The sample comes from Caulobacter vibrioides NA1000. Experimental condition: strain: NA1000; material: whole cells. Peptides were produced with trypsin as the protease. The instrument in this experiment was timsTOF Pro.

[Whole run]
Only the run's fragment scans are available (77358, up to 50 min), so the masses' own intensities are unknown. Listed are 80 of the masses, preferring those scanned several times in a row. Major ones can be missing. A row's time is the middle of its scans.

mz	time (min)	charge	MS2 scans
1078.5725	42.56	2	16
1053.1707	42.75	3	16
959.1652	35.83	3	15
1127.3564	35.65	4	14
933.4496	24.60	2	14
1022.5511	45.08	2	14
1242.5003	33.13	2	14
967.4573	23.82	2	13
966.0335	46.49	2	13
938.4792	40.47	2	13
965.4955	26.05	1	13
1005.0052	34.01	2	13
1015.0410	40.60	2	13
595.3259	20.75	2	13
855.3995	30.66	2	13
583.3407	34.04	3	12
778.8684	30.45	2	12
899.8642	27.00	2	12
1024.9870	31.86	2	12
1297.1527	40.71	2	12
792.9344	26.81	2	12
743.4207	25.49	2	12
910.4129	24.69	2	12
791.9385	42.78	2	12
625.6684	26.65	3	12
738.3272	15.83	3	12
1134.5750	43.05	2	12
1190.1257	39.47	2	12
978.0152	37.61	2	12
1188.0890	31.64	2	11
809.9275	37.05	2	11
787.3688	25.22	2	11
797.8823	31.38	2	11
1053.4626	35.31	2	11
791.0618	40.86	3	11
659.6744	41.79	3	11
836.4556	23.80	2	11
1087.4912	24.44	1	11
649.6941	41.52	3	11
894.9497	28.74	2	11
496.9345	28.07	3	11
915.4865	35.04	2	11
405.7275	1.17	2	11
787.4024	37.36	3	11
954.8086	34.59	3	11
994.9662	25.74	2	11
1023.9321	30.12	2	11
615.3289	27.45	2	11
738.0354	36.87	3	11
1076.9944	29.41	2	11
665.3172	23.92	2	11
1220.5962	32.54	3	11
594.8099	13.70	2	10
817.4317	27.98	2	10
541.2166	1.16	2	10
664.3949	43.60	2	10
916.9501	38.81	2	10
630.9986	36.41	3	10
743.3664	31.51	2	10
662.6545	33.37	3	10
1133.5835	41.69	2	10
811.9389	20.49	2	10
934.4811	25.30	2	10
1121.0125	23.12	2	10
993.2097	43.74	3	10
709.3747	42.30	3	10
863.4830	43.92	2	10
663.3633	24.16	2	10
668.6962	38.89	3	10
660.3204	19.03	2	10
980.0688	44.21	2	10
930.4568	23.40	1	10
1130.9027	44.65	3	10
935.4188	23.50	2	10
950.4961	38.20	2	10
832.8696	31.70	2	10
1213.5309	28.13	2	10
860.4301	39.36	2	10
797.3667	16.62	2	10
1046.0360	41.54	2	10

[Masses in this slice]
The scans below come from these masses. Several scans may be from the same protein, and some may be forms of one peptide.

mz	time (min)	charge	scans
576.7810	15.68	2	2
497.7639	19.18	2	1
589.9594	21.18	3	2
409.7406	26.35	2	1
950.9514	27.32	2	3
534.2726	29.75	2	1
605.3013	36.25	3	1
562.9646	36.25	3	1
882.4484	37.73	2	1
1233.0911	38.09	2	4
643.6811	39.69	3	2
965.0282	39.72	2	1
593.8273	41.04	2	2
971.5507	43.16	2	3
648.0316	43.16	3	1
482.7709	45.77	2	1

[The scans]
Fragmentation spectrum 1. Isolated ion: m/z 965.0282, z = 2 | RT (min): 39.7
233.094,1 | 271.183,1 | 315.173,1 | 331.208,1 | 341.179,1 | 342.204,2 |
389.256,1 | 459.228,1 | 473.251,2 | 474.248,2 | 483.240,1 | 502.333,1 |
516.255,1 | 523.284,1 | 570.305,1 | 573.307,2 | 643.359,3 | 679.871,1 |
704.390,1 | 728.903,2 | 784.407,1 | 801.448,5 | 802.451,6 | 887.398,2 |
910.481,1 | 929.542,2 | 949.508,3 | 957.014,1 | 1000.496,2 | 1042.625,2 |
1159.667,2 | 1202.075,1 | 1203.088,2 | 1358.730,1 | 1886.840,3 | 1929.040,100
Matched peaks: y3 389.256, y4 502.333, y6 704.390, y7 801.448, y8 929.542, y9 1042.625, y13^2 728.903, b3 342.204, b4 473.251, b6 643.359, b9 1000.496, y7-NH3 784.407, p 1929.040
Assignment: IVEMVAEDLKPSDILTR
P(correct): 99%
Not ruled out: n/a
From: Dehydratase, IlvD/Edd family (CC_1421, Q9A8D3)

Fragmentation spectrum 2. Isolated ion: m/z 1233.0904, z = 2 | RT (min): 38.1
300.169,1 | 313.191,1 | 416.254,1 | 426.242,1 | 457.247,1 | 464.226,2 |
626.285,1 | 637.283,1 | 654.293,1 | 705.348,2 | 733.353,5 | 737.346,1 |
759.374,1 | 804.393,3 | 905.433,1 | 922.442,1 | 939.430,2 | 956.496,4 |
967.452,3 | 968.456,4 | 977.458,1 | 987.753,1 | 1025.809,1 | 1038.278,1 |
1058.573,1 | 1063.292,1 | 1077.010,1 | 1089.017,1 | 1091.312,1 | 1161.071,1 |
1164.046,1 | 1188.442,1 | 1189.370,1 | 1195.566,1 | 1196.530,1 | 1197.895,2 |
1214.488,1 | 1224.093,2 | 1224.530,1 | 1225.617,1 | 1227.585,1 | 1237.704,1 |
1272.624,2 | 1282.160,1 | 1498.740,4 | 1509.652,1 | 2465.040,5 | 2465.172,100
Matched peaks: y3 416.254, y7 956.496, y10 1272.624, y12 1498.740, b8 733.353, b9 804.393, b10 967.452, y15-H2O^2 939.430, y16-NH3^2 968.456, p-H2O^2 1224.093, p 2465.172
Assignment: ALEAAGGYAYPESQTPWQEIQR
P(correct): 90%
Not ruled out: n/a
From: Dehydratase, IlvD/Edd family (CC_1421, Q9A8D3)

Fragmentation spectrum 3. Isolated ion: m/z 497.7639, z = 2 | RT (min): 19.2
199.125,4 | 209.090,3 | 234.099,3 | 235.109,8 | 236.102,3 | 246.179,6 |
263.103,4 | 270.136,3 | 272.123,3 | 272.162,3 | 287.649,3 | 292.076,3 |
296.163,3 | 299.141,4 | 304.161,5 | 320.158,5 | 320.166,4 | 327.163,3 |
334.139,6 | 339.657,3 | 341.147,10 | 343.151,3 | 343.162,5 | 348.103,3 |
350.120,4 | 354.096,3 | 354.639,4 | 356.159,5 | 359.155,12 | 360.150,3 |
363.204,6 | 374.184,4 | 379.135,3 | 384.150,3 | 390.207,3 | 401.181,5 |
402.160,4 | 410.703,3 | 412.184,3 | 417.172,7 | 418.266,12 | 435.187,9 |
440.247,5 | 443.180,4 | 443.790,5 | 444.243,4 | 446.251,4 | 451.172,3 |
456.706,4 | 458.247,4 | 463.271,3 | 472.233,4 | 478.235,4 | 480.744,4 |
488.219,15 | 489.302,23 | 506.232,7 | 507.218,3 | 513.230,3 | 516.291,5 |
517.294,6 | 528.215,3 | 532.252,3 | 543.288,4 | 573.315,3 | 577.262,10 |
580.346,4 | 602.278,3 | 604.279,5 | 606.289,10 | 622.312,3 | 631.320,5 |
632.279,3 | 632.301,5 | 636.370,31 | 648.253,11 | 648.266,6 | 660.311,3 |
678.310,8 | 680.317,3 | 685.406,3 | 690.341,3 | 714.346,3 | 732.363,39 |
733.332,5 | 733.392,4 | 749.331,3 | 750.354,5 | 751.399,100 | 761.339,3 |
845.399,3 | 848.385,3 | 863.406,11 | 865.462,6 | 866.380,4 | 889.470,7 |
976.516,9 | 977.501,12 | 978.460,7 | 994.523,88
Matched peaks: y2 246.179, y4 418.266, y5 489.302, y6 636.370, y7 751.399, y8^2 440.247, b3 359.155, b4 506.232, b5 577.262, b6 678.310, b6^2 339.657, y7-H2O 733.392, b3-H2O 341.147, b4-H2O 488.219, p 994.523, int. TAV 272.162, int. FAT 320.158, int. DFA 334.139, int. DFAT 435.187
Assignment: DKDFATAVK
P(correct): 99%
Not ruled out: n/a
From: Pyridine nucleotide-disulfide oxidoreductase domain-containing protein 2 (CCNA_03221, A0A0H3CEC1)

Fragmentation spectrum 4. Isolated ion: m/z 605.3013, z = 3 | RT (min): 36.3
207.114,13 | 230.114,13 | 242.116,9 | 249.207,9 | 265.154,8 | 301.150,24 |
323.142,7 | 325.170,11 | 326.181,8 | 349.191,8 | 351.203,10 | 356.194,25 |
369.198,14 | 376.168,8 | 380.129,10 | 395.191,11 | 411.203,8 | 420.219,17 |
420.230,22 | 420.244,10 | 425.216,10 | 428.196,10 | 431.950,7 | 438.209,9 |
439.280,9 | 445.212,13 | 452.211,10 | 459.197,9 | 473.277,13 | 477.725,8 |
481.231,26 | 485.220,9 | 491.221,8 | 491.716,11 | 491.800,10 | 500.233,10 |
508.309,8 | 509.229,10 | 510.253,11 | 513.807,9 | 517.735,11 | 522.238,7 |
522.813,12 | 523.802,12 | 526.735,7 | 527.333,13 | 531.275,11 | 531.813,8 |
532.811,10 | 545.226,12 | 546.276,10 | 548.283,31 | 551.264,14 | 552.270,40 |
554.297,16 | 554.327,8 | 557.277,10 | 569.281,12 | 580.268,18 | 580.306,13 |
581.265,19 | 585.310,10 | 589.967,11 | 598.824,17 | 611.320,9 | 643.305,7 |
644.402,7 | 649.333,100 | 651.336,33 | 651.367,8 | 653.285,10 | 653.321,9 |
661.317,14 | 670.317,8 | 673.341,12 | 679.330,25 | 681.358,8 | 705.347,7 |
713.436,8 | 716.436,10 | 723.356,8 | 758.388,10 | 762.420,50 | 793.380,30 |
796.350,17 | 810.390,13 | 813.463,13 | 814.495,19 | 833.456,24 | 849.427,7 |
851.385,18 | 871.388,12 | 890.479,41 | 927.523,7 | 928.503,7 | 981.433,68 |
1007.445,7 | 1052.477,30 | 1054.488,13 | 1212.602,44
Matched peaks: y3 349.191, y4 420.230, y5 548.283, y6 649.333, y6^2 325.170, y7 762.420, y8 833.456, y9 890.479, b5 509.229, b6 580.268, b7 679.330, b9 793.380, b11 981.433, b11^2 491.221, b12 1052.477, b12^2 526.735, b7-H2O 661.317, b12-H2O^2 517.735, a5 481.231, a6 552.270, a7 651.336, int. TQA 301.150
Assignment: GAWGHAVGGMGAITQAMAK
P(correct): 99%
Not ruled out: n/a
From: Pyridine nucleotide-disulfide oxidoreductase domain-containing protein 2 (CCNA_03221, A0A0H3CEC1)

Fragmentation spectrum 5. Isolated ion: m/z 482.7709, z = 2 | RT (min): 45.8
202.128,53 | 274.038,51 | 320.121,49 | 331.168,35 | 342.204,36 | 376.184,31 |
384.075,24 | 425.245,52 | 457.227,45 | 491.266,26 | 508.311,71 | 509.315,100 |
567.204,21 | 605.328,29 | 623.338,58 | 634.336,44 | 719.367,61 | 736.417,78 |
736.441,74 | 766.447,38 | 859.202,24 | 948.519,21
Matched peaks: y4 508.311, y5 623.338, y6 736.417, b3 342.204, b4 457.227, y5-H2O 605.328, int. DLF 376.184
Assignment: DLLDLFTK
P(correct): 90%
Not ruled out: n/a
From: Pyridine nucleotide-disulfide oxidoreductase domain-containing protein 2 (CCNA_03221, A0A0H3CEC1)

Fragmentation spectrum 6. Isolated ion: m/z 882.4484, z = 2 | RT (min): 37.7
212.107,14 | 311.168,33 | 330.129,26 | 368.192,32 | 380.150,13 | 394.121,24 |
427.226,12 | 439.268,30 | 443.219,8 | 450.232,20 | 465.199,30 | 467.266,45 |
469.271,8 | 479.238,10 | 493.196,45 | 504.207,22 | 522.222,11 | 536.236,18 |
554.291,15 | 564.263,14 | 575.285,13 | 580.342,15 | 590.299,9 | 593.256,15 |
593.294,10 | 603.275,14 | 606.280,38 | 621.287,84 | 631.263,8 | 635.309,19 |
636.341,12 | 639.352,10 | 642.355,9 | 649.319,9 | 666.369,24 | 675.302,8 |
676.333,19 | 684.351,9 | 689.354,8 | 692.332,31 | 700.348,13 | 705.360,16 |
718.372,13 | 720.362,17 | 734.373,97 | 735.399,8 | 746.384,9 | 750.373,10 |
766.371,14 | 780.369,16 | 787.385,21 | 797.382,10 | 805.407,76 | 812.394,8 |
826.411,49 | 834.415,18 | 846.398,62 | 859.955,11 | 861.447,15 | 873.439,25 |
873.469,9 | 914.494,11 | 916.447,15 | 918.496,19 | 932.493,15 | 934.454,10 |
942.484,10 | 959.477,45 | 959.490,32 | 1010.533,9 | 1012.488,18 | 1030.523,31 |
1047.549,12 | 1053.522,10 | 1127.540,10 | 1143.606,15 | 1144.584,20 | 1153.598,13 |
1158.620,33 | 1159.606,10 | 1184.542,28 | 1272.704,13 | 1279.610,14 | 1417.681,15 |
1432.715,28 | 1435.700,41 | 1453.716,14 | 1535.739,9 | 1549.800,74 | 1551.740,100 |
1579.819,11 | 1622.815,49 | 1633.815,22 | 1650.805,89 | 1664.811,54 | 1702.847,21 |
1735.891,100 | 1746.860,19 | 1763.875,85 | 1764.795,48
Matched peaks: nothing assigned
Assignment: no reliable match

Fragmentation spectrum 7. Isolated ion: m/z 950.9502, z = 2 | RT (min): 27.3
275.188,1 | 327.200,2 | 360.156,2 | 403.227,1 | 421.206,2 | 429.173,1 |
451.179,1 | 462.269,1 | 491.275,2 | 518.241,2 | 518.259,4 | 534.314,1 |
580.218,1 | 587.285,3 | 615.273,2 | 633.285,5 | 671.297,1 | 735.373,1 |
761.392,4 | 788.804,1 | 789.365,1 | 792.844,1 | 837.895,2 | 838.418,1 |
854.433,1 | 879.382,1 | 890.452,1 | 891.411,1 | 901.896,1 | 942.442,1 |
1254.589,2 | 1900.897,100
Matched peaks: nothing assigned
Assignment: no reliable match

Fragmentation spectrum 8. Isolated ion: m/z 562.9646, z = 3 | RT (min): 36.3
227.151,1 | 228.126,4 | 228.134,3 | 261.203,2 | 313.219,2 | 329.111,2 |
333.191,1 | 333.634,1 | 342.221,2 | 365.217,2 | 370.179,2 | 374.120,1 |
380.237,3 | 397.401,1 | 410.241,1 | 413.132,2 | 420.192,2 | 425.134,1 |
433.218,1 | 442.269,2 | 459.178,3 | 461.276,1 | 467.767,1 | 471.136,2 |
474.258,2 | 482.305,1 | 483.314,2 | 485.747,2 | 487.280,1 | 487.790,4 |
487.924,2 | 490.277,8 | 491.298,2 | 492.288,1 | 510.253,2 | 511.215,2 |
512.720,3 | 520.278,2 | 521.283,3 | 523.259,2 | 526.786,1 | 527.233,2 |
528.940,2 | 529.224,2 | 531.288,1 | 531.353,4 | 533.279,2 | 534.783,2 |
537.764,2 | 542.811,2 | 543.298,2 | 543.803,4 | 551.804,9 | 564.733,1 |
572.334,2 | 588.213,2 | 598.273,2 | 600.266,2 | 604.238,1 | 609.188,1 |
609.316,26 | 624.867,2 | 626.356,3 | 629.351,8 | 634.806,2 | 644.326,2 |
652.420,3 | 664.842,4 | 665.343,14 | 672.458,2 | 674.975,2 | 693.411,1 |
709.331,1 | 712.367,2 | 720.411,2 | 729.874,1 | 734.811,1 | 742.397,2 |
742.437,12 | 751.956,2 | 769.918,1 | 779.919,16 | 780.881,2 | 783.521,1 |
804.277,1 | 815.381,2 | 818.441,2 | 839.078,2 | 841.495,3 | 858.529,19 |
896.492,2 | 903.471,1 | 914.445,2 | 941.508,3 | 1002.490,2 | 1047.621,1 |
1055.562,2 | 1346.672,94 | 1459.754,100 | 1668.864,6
Matched peaks: y4 490.277, y6^2 380.237, y7 858.529, y8^2 487.280, y9^2 551.804, y10^2 609.316, y11 1346.672, y12 1459.754, y13^2 779.919, y13^3 520.278, b3 228.134, y5-NH3 629.351, y6-NH3 742.437, b13-H2O^2 712.367, int. EDE 374.120
Assignment: GAVIEDEDVIRPFAR
P(correct): 99%
Not ruled out: n/a
From: Dehydratase, IlvD/Edd family (CC_1421, Q9A8D3)

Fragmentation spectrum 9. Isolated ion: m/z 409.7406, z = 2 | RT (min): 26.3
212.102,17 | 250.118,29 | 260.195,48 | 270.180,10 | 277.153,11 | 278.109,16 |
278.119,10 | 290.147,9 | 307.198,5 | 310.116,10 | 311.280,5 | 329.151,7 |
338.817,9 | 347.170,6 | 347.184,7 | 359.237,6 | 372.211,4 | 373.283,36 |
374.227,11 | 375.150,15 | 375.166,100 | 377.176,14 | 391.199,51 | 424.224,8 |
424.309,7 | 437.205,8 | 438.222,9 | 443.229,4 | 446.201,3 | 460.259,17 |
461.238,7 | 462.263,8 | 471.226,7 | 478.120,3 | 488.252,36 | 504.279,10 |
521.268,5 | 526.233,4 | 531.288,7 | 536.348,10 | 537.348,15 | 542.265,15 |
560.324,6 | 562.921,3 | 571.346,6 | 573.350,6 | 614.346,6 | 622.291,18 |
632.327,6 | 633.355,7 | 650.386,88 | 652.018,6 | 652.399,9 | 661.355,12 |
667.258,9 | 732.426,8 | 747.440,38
Matched peaks: y2 260.195, y3 373.283, y4 536.348, y5 650.386, y6 747.440, y6^2 374.227, b4 446.201, y5-NH3 633.355, b5-NH3 542.265, int. PNY 375.166, int. NYL 391.199, int. PNYL 488.252, int. NYLI 504.279
Assignment: APNYLIK
P(correct): 99%
Not ruled out: n/a
From: Dehydratase, IlvD/Edd family (CC_1421, Q9A8D3)

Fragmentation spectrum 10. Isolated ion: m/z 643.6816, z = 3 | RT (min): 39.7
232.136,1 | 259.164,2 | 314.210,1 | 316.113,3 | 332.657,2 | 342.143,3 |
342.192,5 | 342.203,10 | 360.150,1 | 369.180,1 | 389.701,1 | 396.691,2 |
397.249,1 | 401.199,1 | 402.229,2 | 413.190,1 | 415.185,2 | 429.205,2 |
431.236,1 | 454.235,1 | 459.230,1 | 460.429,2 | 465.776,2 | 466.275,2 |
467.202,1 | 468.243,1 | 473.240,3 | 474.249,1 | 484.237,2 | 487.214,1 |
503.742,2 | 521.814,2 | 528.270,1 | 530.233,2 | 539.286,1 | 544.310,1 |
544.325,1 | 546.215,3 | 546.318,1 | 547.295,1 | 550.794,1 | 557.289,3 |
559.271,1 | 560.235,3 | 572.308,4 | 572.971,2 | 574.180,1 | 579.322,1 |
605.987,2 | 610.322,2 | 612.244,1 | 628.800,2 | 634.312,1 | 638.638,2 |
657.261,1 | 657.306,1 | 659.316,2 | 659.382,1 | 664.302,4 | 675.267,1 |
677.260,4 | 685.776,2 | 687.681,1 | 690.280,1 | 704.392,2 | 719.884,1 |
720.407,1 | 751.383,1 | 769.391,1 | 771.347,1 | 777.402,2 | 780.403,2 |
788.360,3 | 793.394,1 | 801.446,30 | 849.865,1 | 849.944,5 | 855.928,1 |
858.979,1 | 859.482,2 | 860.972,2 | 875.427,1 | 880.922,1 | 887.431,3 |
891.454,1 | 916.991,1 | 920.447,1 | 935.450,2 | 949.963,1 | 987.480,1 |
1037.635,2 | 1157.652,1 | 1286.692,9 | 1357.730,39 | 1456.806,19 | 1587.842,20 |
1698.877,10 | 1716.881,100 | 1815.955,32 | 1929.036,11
The same neutral mass as scan 1, in a different charge state and at about the same time. The peaks in common include that scan's b3, b4, y6 and y7.
Matched peaks: y6 704.392, y7 801.446, y9^2 521.814, y10 1157.652, y10^2 579.322, y11 1286.692, y12 1357.730, y13 1456.806, y14 1587.842, y15 1716.881, y16 1815.955, y16^3 605.987, b3 342.203, b4 473.240, b5 572.308, b8 887.431, y15-H2O 1698.877, y15-H2O^2 849.944, a3 314.210, p 1929.036, int. AED 316.113
Assignment: IVEMVAEDLKPSDILTR
P(correct): 99%
Not ruled out: n/a
From: Dehydratase, IlvD/Edd family (CC_1421, Q9A8D3)

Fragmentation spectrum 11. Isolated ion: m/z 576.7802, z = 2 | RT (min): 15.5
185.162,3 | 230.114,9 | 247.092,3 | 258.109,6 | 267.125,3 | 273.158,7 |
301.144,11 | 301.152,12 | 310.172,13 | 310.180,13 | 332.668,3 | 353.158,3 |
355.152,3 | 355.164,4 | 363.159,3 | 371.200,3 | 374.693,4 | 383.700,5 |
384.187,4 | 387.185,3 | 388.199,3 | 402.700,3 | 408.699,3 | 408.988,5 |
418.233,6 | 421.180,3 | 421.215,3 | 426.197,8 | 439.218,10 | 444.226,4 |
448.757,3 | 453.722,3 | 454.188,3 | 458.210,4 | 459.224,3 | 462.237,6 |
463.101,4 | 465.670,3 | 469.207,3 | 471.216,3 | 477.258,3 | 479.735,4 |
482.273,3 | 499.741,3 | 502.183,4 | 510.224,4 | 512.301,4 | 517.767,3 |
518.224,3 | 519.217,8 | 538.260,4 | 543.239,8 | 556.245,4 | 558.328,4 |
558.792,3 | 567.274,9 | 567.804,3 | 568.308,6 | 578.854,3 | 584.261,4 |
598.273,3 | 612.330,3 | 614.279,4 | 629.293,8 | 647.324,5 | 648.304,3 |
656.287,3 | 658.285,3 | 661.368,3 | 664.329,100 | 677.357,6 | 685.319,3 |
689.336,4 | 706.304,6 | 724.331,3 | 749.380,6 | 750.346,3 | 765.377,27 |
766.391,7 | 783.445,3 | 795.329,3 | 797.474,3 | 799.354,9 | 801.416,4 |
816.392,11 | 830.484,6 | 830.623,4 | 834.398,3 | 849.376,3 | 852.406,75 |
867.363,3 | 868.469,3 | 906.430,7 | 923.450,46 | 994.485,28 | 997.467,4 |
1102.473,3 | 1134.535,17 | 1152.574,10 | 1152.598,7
Matched peaks: y2 310.180, y3 439.218, y4 567.274, y5 664.329, y5^2 332.668, y6 765.377, y7 852.406, y8 923.450, y9 994.485, b3 230.114, b4 301.152, y3-H2O 421.215, y7-H2O 834.398, y8-NH3 906.430, b6-H2O 471.216, a4 273.158, int. QE 258.109, int. PQE 355.164, int. PQEY 518.224
Assignment: SAAASTPQEYK
P(correct): 99%
Not ruled out: n/a
From: Pentapeptide repeat protein (CCNA_02343, A0A0H3C8U2)

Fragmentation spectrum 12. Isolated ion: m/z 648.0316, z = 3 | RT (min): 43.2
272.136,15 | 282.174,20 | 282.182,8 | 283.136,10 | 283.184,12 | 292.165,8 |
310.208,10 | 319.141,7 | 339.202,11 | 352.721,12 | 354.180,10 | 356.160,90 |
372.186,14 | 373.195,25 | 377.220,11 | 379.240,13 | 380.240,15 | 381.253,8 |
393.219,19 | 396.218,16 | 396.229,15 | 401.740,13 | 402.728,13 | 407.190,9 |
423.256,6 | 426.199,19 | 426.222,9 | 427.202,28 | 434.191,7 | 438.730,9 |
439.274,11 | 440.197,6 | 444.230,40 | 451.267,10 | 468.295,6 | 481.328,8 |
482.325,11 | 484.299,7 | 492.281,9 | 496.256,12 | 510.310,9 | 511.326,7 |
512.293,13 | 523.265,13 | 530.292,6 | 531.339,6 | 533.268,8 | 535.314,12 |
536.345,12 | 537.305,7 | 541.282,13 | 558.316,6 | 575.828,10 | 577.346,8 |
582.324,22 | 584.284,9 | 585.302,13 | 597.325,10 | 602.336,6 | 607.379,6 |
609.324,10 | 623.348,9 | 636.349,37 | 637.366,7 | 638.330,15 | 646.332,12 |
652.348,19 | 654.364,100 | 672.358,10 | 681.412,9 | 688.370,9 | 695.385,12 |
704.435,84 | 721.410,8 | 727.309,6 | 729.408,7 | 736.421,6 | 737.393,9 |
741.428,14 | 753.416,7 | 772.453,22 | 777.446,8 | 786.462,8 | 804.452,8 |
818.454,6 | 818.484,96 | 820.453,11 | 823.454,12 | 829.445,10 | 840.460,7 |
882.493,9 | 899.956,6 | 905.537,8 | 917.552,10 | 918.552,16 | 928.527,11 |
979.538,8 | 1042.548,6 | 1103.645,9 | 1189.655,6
Matched peaks: y3 423.256, y4 536.345, y5 607.379, y6 704.435, y6^2 352.721, y7 818.484, y8 917.552, y11 1189.655, b3 373.195, b4 444.230, b5 541.282, b6 654.364, b8 840.460, y2-H2O 292.165, y14-NH3^2 741.428, b3-NH3 356.160, b4-H2O 426.222, b4-NH3 427.202, b5-H2O 523.265, b6-H2O 636.349, b8-NH3 823.454, int. API 282.182, int. VSAN 372.186, int. PIVSAN 582.324
Assignment: QIMAPIVSANVNPALLYK
P(correct): 99%
Not ruled out: n/a
From: Pyridine nucleotide-disulfide oxidoreductase domain-containing protein 2 (CCNA_03221, A0A0H3CEC1)

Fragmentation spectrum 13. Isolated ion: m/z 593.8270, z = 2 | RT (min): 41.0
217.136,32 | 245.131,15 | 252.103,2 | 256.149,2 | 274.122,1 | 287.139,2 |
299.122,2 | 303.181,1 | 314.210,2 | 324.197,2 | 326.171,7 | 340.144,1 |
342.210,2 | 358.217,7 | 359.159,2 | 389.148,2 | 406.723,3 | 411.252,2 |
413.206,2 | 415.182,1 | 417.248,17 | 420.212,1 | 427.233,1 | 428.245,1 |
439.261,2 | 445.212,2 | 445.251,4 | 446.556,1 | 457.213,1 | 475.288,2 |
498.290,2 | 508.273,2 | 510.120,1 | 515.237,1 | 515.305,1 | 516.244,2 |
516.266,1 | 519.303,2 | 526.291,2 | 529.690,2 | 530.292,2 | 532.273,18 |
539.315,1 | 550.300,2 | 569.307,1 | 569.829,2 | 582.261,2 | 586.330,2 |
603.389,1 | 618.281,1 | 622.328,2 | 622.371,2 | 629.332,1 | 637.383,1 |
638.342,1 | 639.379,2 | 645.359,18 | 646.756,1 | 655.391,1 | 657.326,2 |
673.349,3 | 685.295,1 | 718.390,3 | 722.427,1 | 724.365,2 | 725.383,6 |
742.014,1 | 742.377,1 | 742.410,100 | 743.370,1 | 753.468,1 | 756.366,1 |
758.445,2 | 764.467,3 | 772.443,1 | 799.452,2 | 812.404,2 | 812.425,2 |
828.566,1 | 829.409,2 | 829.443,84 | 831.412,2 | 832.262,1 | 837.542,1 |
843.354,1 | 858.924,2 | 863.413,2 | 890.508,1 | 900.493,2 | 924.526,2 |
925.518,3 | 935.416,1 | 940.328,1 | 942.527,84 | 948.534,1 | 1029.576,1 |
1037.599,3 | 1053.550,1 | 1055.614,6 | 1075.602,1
Matched peaks: y3 417.248, y4 532.273, y5 645.359, y6 742.410, y7 829.443, y8 942.527, y9 1055.614, b2 245.131, b3 358.217, b4 445.251, b6 655.391, y2-NH3 287.139, y6-NH3 725.383, y7-NH3 812.425, y8-H2O 924.526, y9-H2O 1037.599, y9-H2O^2 519.303, b4-H2O 427.233, b6-H2O 637.383, a2 217.136, int. ILS 314.210, int. PLD 326.171, int. SPLD 413.206
Assignment: MILSPLDLER
P(correct): 99%
Not ruled out: n/a
From: Pyridine nucleotide-disulfide oxidoreductase domain-containing protein 2 (CCNA_03221, A0A0H3CEC1)

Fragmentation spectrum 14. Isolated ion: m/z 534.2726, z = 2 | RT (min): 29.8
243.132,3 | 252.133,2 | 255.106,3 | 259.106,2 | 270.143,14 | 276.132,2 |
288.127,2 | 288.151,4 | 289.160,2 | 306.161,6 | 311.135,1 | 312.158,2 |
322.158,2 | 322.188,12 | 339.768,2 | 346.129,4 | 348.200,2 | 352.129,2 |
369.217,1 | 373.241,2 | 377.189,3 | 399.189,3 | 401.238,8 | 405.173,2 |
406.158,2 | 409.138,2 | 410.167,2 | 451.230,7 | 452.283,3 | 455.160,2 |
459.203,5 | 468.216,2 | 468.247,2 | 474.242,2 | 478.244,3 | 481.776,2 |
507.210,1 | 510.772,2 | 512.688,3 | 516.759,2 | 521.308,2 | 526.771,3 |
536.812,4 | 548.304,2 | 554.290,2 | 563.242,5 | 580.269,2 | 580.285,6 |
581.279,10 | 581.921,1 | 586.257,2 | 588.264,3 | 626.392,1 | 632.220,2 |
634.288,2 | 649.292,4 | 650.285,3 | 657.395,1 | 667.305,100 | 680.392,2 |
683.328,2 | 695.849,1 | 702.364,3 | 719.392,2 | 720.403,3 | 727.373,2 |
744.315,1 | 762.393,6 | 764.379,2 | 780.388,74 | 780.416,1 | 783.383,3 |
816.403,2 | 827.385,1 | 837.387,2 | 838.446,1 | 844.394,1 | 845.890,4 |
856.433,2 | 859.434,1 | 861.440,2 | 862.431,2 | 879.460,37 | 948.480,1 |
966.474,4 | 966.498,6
Matched peaks: y2 322.188, y3 451.230, y4 580.269, y5 667.305, y6 780.388, y7 879.460, y8 966.498, b3 288.151, b4 401.238, y4-NH3 563.242, y5-H2O 649.292, y5-NH3 650.285, y6-H2O 762.393, y7-H2O 861.440, y7-NH3 862.431, y8-H2O 948.480, b3-H2O 270.143, int. EEF 406.158
Assignment: TSVISEEFR
P(correct): 99%
Not ruled out: n/a
From: Dehydratase, IlvD/Edd family (CC_1421, Q9A8D3)

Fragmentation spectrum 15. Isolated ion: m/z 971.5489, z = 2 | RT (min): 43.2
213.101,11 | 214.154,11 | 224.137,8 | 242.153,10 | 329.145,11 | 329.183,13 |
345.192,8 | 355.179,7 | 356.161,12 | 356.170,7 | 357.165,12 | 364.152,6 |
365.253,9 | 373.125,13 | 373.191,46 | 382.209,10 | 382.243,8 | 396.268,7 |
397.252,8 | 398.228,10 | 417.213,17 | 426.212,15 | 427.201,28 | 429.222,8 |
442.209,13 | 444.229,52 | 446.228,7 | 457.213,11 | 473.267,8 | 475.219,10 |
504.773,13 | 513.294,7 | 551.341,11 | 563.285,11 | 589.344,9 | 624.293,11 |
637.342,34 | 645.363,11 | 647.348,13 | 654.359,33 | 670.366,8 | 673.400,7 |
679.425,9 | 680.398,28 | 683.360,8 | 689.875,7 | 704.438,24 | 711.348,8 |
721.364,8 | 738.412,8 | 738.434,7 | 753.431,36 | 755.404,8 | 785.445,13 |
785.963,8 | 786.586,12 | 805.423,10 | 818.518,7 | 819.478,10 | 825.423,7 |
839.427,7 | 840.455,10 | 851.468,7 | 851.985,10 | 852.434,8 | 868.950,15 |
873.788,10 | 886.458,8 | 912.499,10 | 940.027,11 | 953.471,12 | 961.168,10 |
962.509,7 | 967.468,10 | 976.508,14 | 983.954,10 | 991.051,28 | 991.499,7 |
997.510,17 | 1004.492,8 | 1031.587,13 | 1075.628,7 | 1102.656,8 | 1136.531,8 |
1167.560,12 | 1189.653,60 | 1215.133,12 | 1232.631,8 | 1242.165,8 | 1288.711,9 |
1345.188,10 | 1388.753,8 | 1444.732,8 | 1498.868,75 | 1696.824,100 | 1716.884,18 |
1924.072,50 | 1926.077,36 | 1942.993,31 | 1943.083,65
Same neutral mass as scan 12, in a different charge state and at about the same time. The peaks in common include scan 12's b3, b4, b6, b8, y6 and y11.
Matched peaks: y6 704.438, y9 1031.587, y11 1189.653, y12 1288.711, y14 1498.868, y15^2 785.445, b2 242.153, b3 373.191, b4 444.229, b6 654.359, b7 753.431, b8 840.455, b2-H2O 224.137, b3-H2O 355.179, b3-NH3 356.161, b4-H2O 426.212, b4-NH3 427.201, b6-NH3 637.342, b14-H2O 1388.753, a2 214.154, a3 345.192, int. VNPA 382.209
Assignment: QIMAPIVSANVNPALLYK
P(correct): 90%
Not ruled out: n/a
From: Pyridine nucleotide-disulfide oxidoreductase domain-containing protein 2 (CCNA_03221, A0A0H3CEC1)

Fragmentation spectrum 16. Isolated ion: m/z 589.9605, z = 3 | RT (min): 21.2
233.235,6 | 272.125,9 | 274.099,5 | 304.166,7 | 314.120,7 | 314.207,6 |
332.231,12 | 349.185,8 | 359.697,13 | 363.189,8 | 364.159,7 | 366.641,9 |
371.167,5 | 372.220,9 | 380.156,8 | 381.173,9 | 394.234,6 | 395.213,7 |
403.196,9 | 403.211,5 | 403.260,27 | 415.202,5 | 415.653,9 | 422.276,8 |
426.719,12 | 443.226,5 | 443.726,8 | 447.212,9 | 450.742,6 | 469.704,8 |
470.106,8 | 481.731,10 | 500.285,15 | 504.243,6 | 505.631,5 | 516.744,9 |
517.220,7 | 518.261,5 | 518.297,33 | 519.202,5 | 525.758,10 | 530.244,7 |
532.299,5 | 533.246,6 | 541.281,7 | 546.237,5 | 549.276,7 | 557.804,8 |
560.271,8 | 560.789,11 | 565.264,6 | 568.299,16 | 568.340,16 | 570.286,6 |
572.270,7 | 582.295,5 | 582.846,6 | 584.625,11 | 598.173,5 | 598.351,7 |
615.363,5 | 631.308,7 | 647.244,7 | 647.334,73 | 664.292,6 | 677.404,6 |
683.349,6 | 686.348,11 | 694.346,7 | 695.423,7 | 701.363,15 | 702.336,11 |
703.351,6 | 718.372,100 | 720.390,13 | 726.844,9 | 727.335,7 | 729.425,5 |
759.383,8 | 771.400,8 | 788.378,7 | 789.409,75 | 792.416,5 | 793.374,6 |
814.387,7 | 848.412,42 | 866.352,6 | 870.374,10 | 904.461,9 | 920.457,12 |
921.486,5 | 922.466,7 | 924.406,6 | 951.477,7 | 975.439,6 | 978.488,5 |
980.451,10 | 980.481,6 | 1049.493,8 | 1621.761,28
Matched peaks: nothing assigned
Assignment: no confident match

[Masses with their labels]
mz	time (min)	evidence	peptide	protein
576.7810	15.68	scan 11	SAAASTPQEYK	Pentapeptide repeat protein (A0A0H3C8U2)
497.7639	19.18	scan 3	DKDFATAVK	Pyridine nucleotide-disulfide oxidoreductase domain-containing protein 2 (A0A0H3CEC1)
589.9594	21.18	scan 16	unknown	-
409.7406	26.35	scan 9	APNYLIK	Dehydratase, IlvD/Edd family (Q9A8D3)
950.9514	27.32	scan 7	unknown	-
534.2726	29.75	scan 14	TSVISEEFR	Dehydratase, IlvD/Edd family (Q9A8D3)
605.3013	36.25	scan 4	GAWGHAVGGMGAITQAMAK	Pyridine nucleotide-disulfide oxidoreductase domain-containing protein 2 (A0A0H3CEC1)
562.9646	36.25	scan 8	GAVIEDEDVIRPFAR	Dehydratase, IlvD/Edd family (Q9A8D3)
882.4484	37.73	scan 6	unknown	-
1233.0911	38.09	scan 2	ALEAAGGYAYPESQTPWQEIQR	Dehydratase, IlvD/Edd family (Q9A8D3)
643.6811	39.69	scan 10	IVEMVAEDLKPSDILTR	Dehydratase, IlvD/Edd family (Q9A8D3)
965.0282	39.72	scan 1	IVEMVAEDLKPSDILTR	Dehydratase, IlvD/Edd family (Q9A8D3)
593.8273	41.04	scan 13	MILSPLDLER	Pyridine nucleotide-disulfide oxidoreductase domain-containing protein 2 (A0A0H3CEC1)
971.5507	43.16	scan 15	QIMAPIVSANVNPALLYK	Pyridine nucleotide-disulfide oxidoreductase domain-containing protein 2 (A0A0H3CEC1)
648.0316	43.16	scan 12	QIMAPIVSANVNPALLYK	Pyridine nucleotide-disulfide oxidoreductase domain-containing protein 2 (A0A0H3CEC1)
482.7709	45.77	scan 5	DLLDLFTK	Pyridine nucleotide-disulfide oxidoreductase domain-containing protein 2 (A0A0H3CEC1)

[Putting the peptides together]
- Scans 1, 2, 8, 9, 10 and 14: 5 peptides of Dehydratase, IlvD/Edd family (CC_1421, Q9A8D3). These scans cover residues 247-263, 363-377, 400-408, 472-478 and 547-568 of its 600 residues.
- Scans 3, 4, 5, 12, 13 and 15: 5 peptides of Pyridine nucleotide-disulfide oxidoreductase domain-containing protein 2 (CCNA_03221, A0A0H3CEC1). These scans cover residues 176-183, 236-254, 289-306, 454-463 and 529-537 of its 543 residues.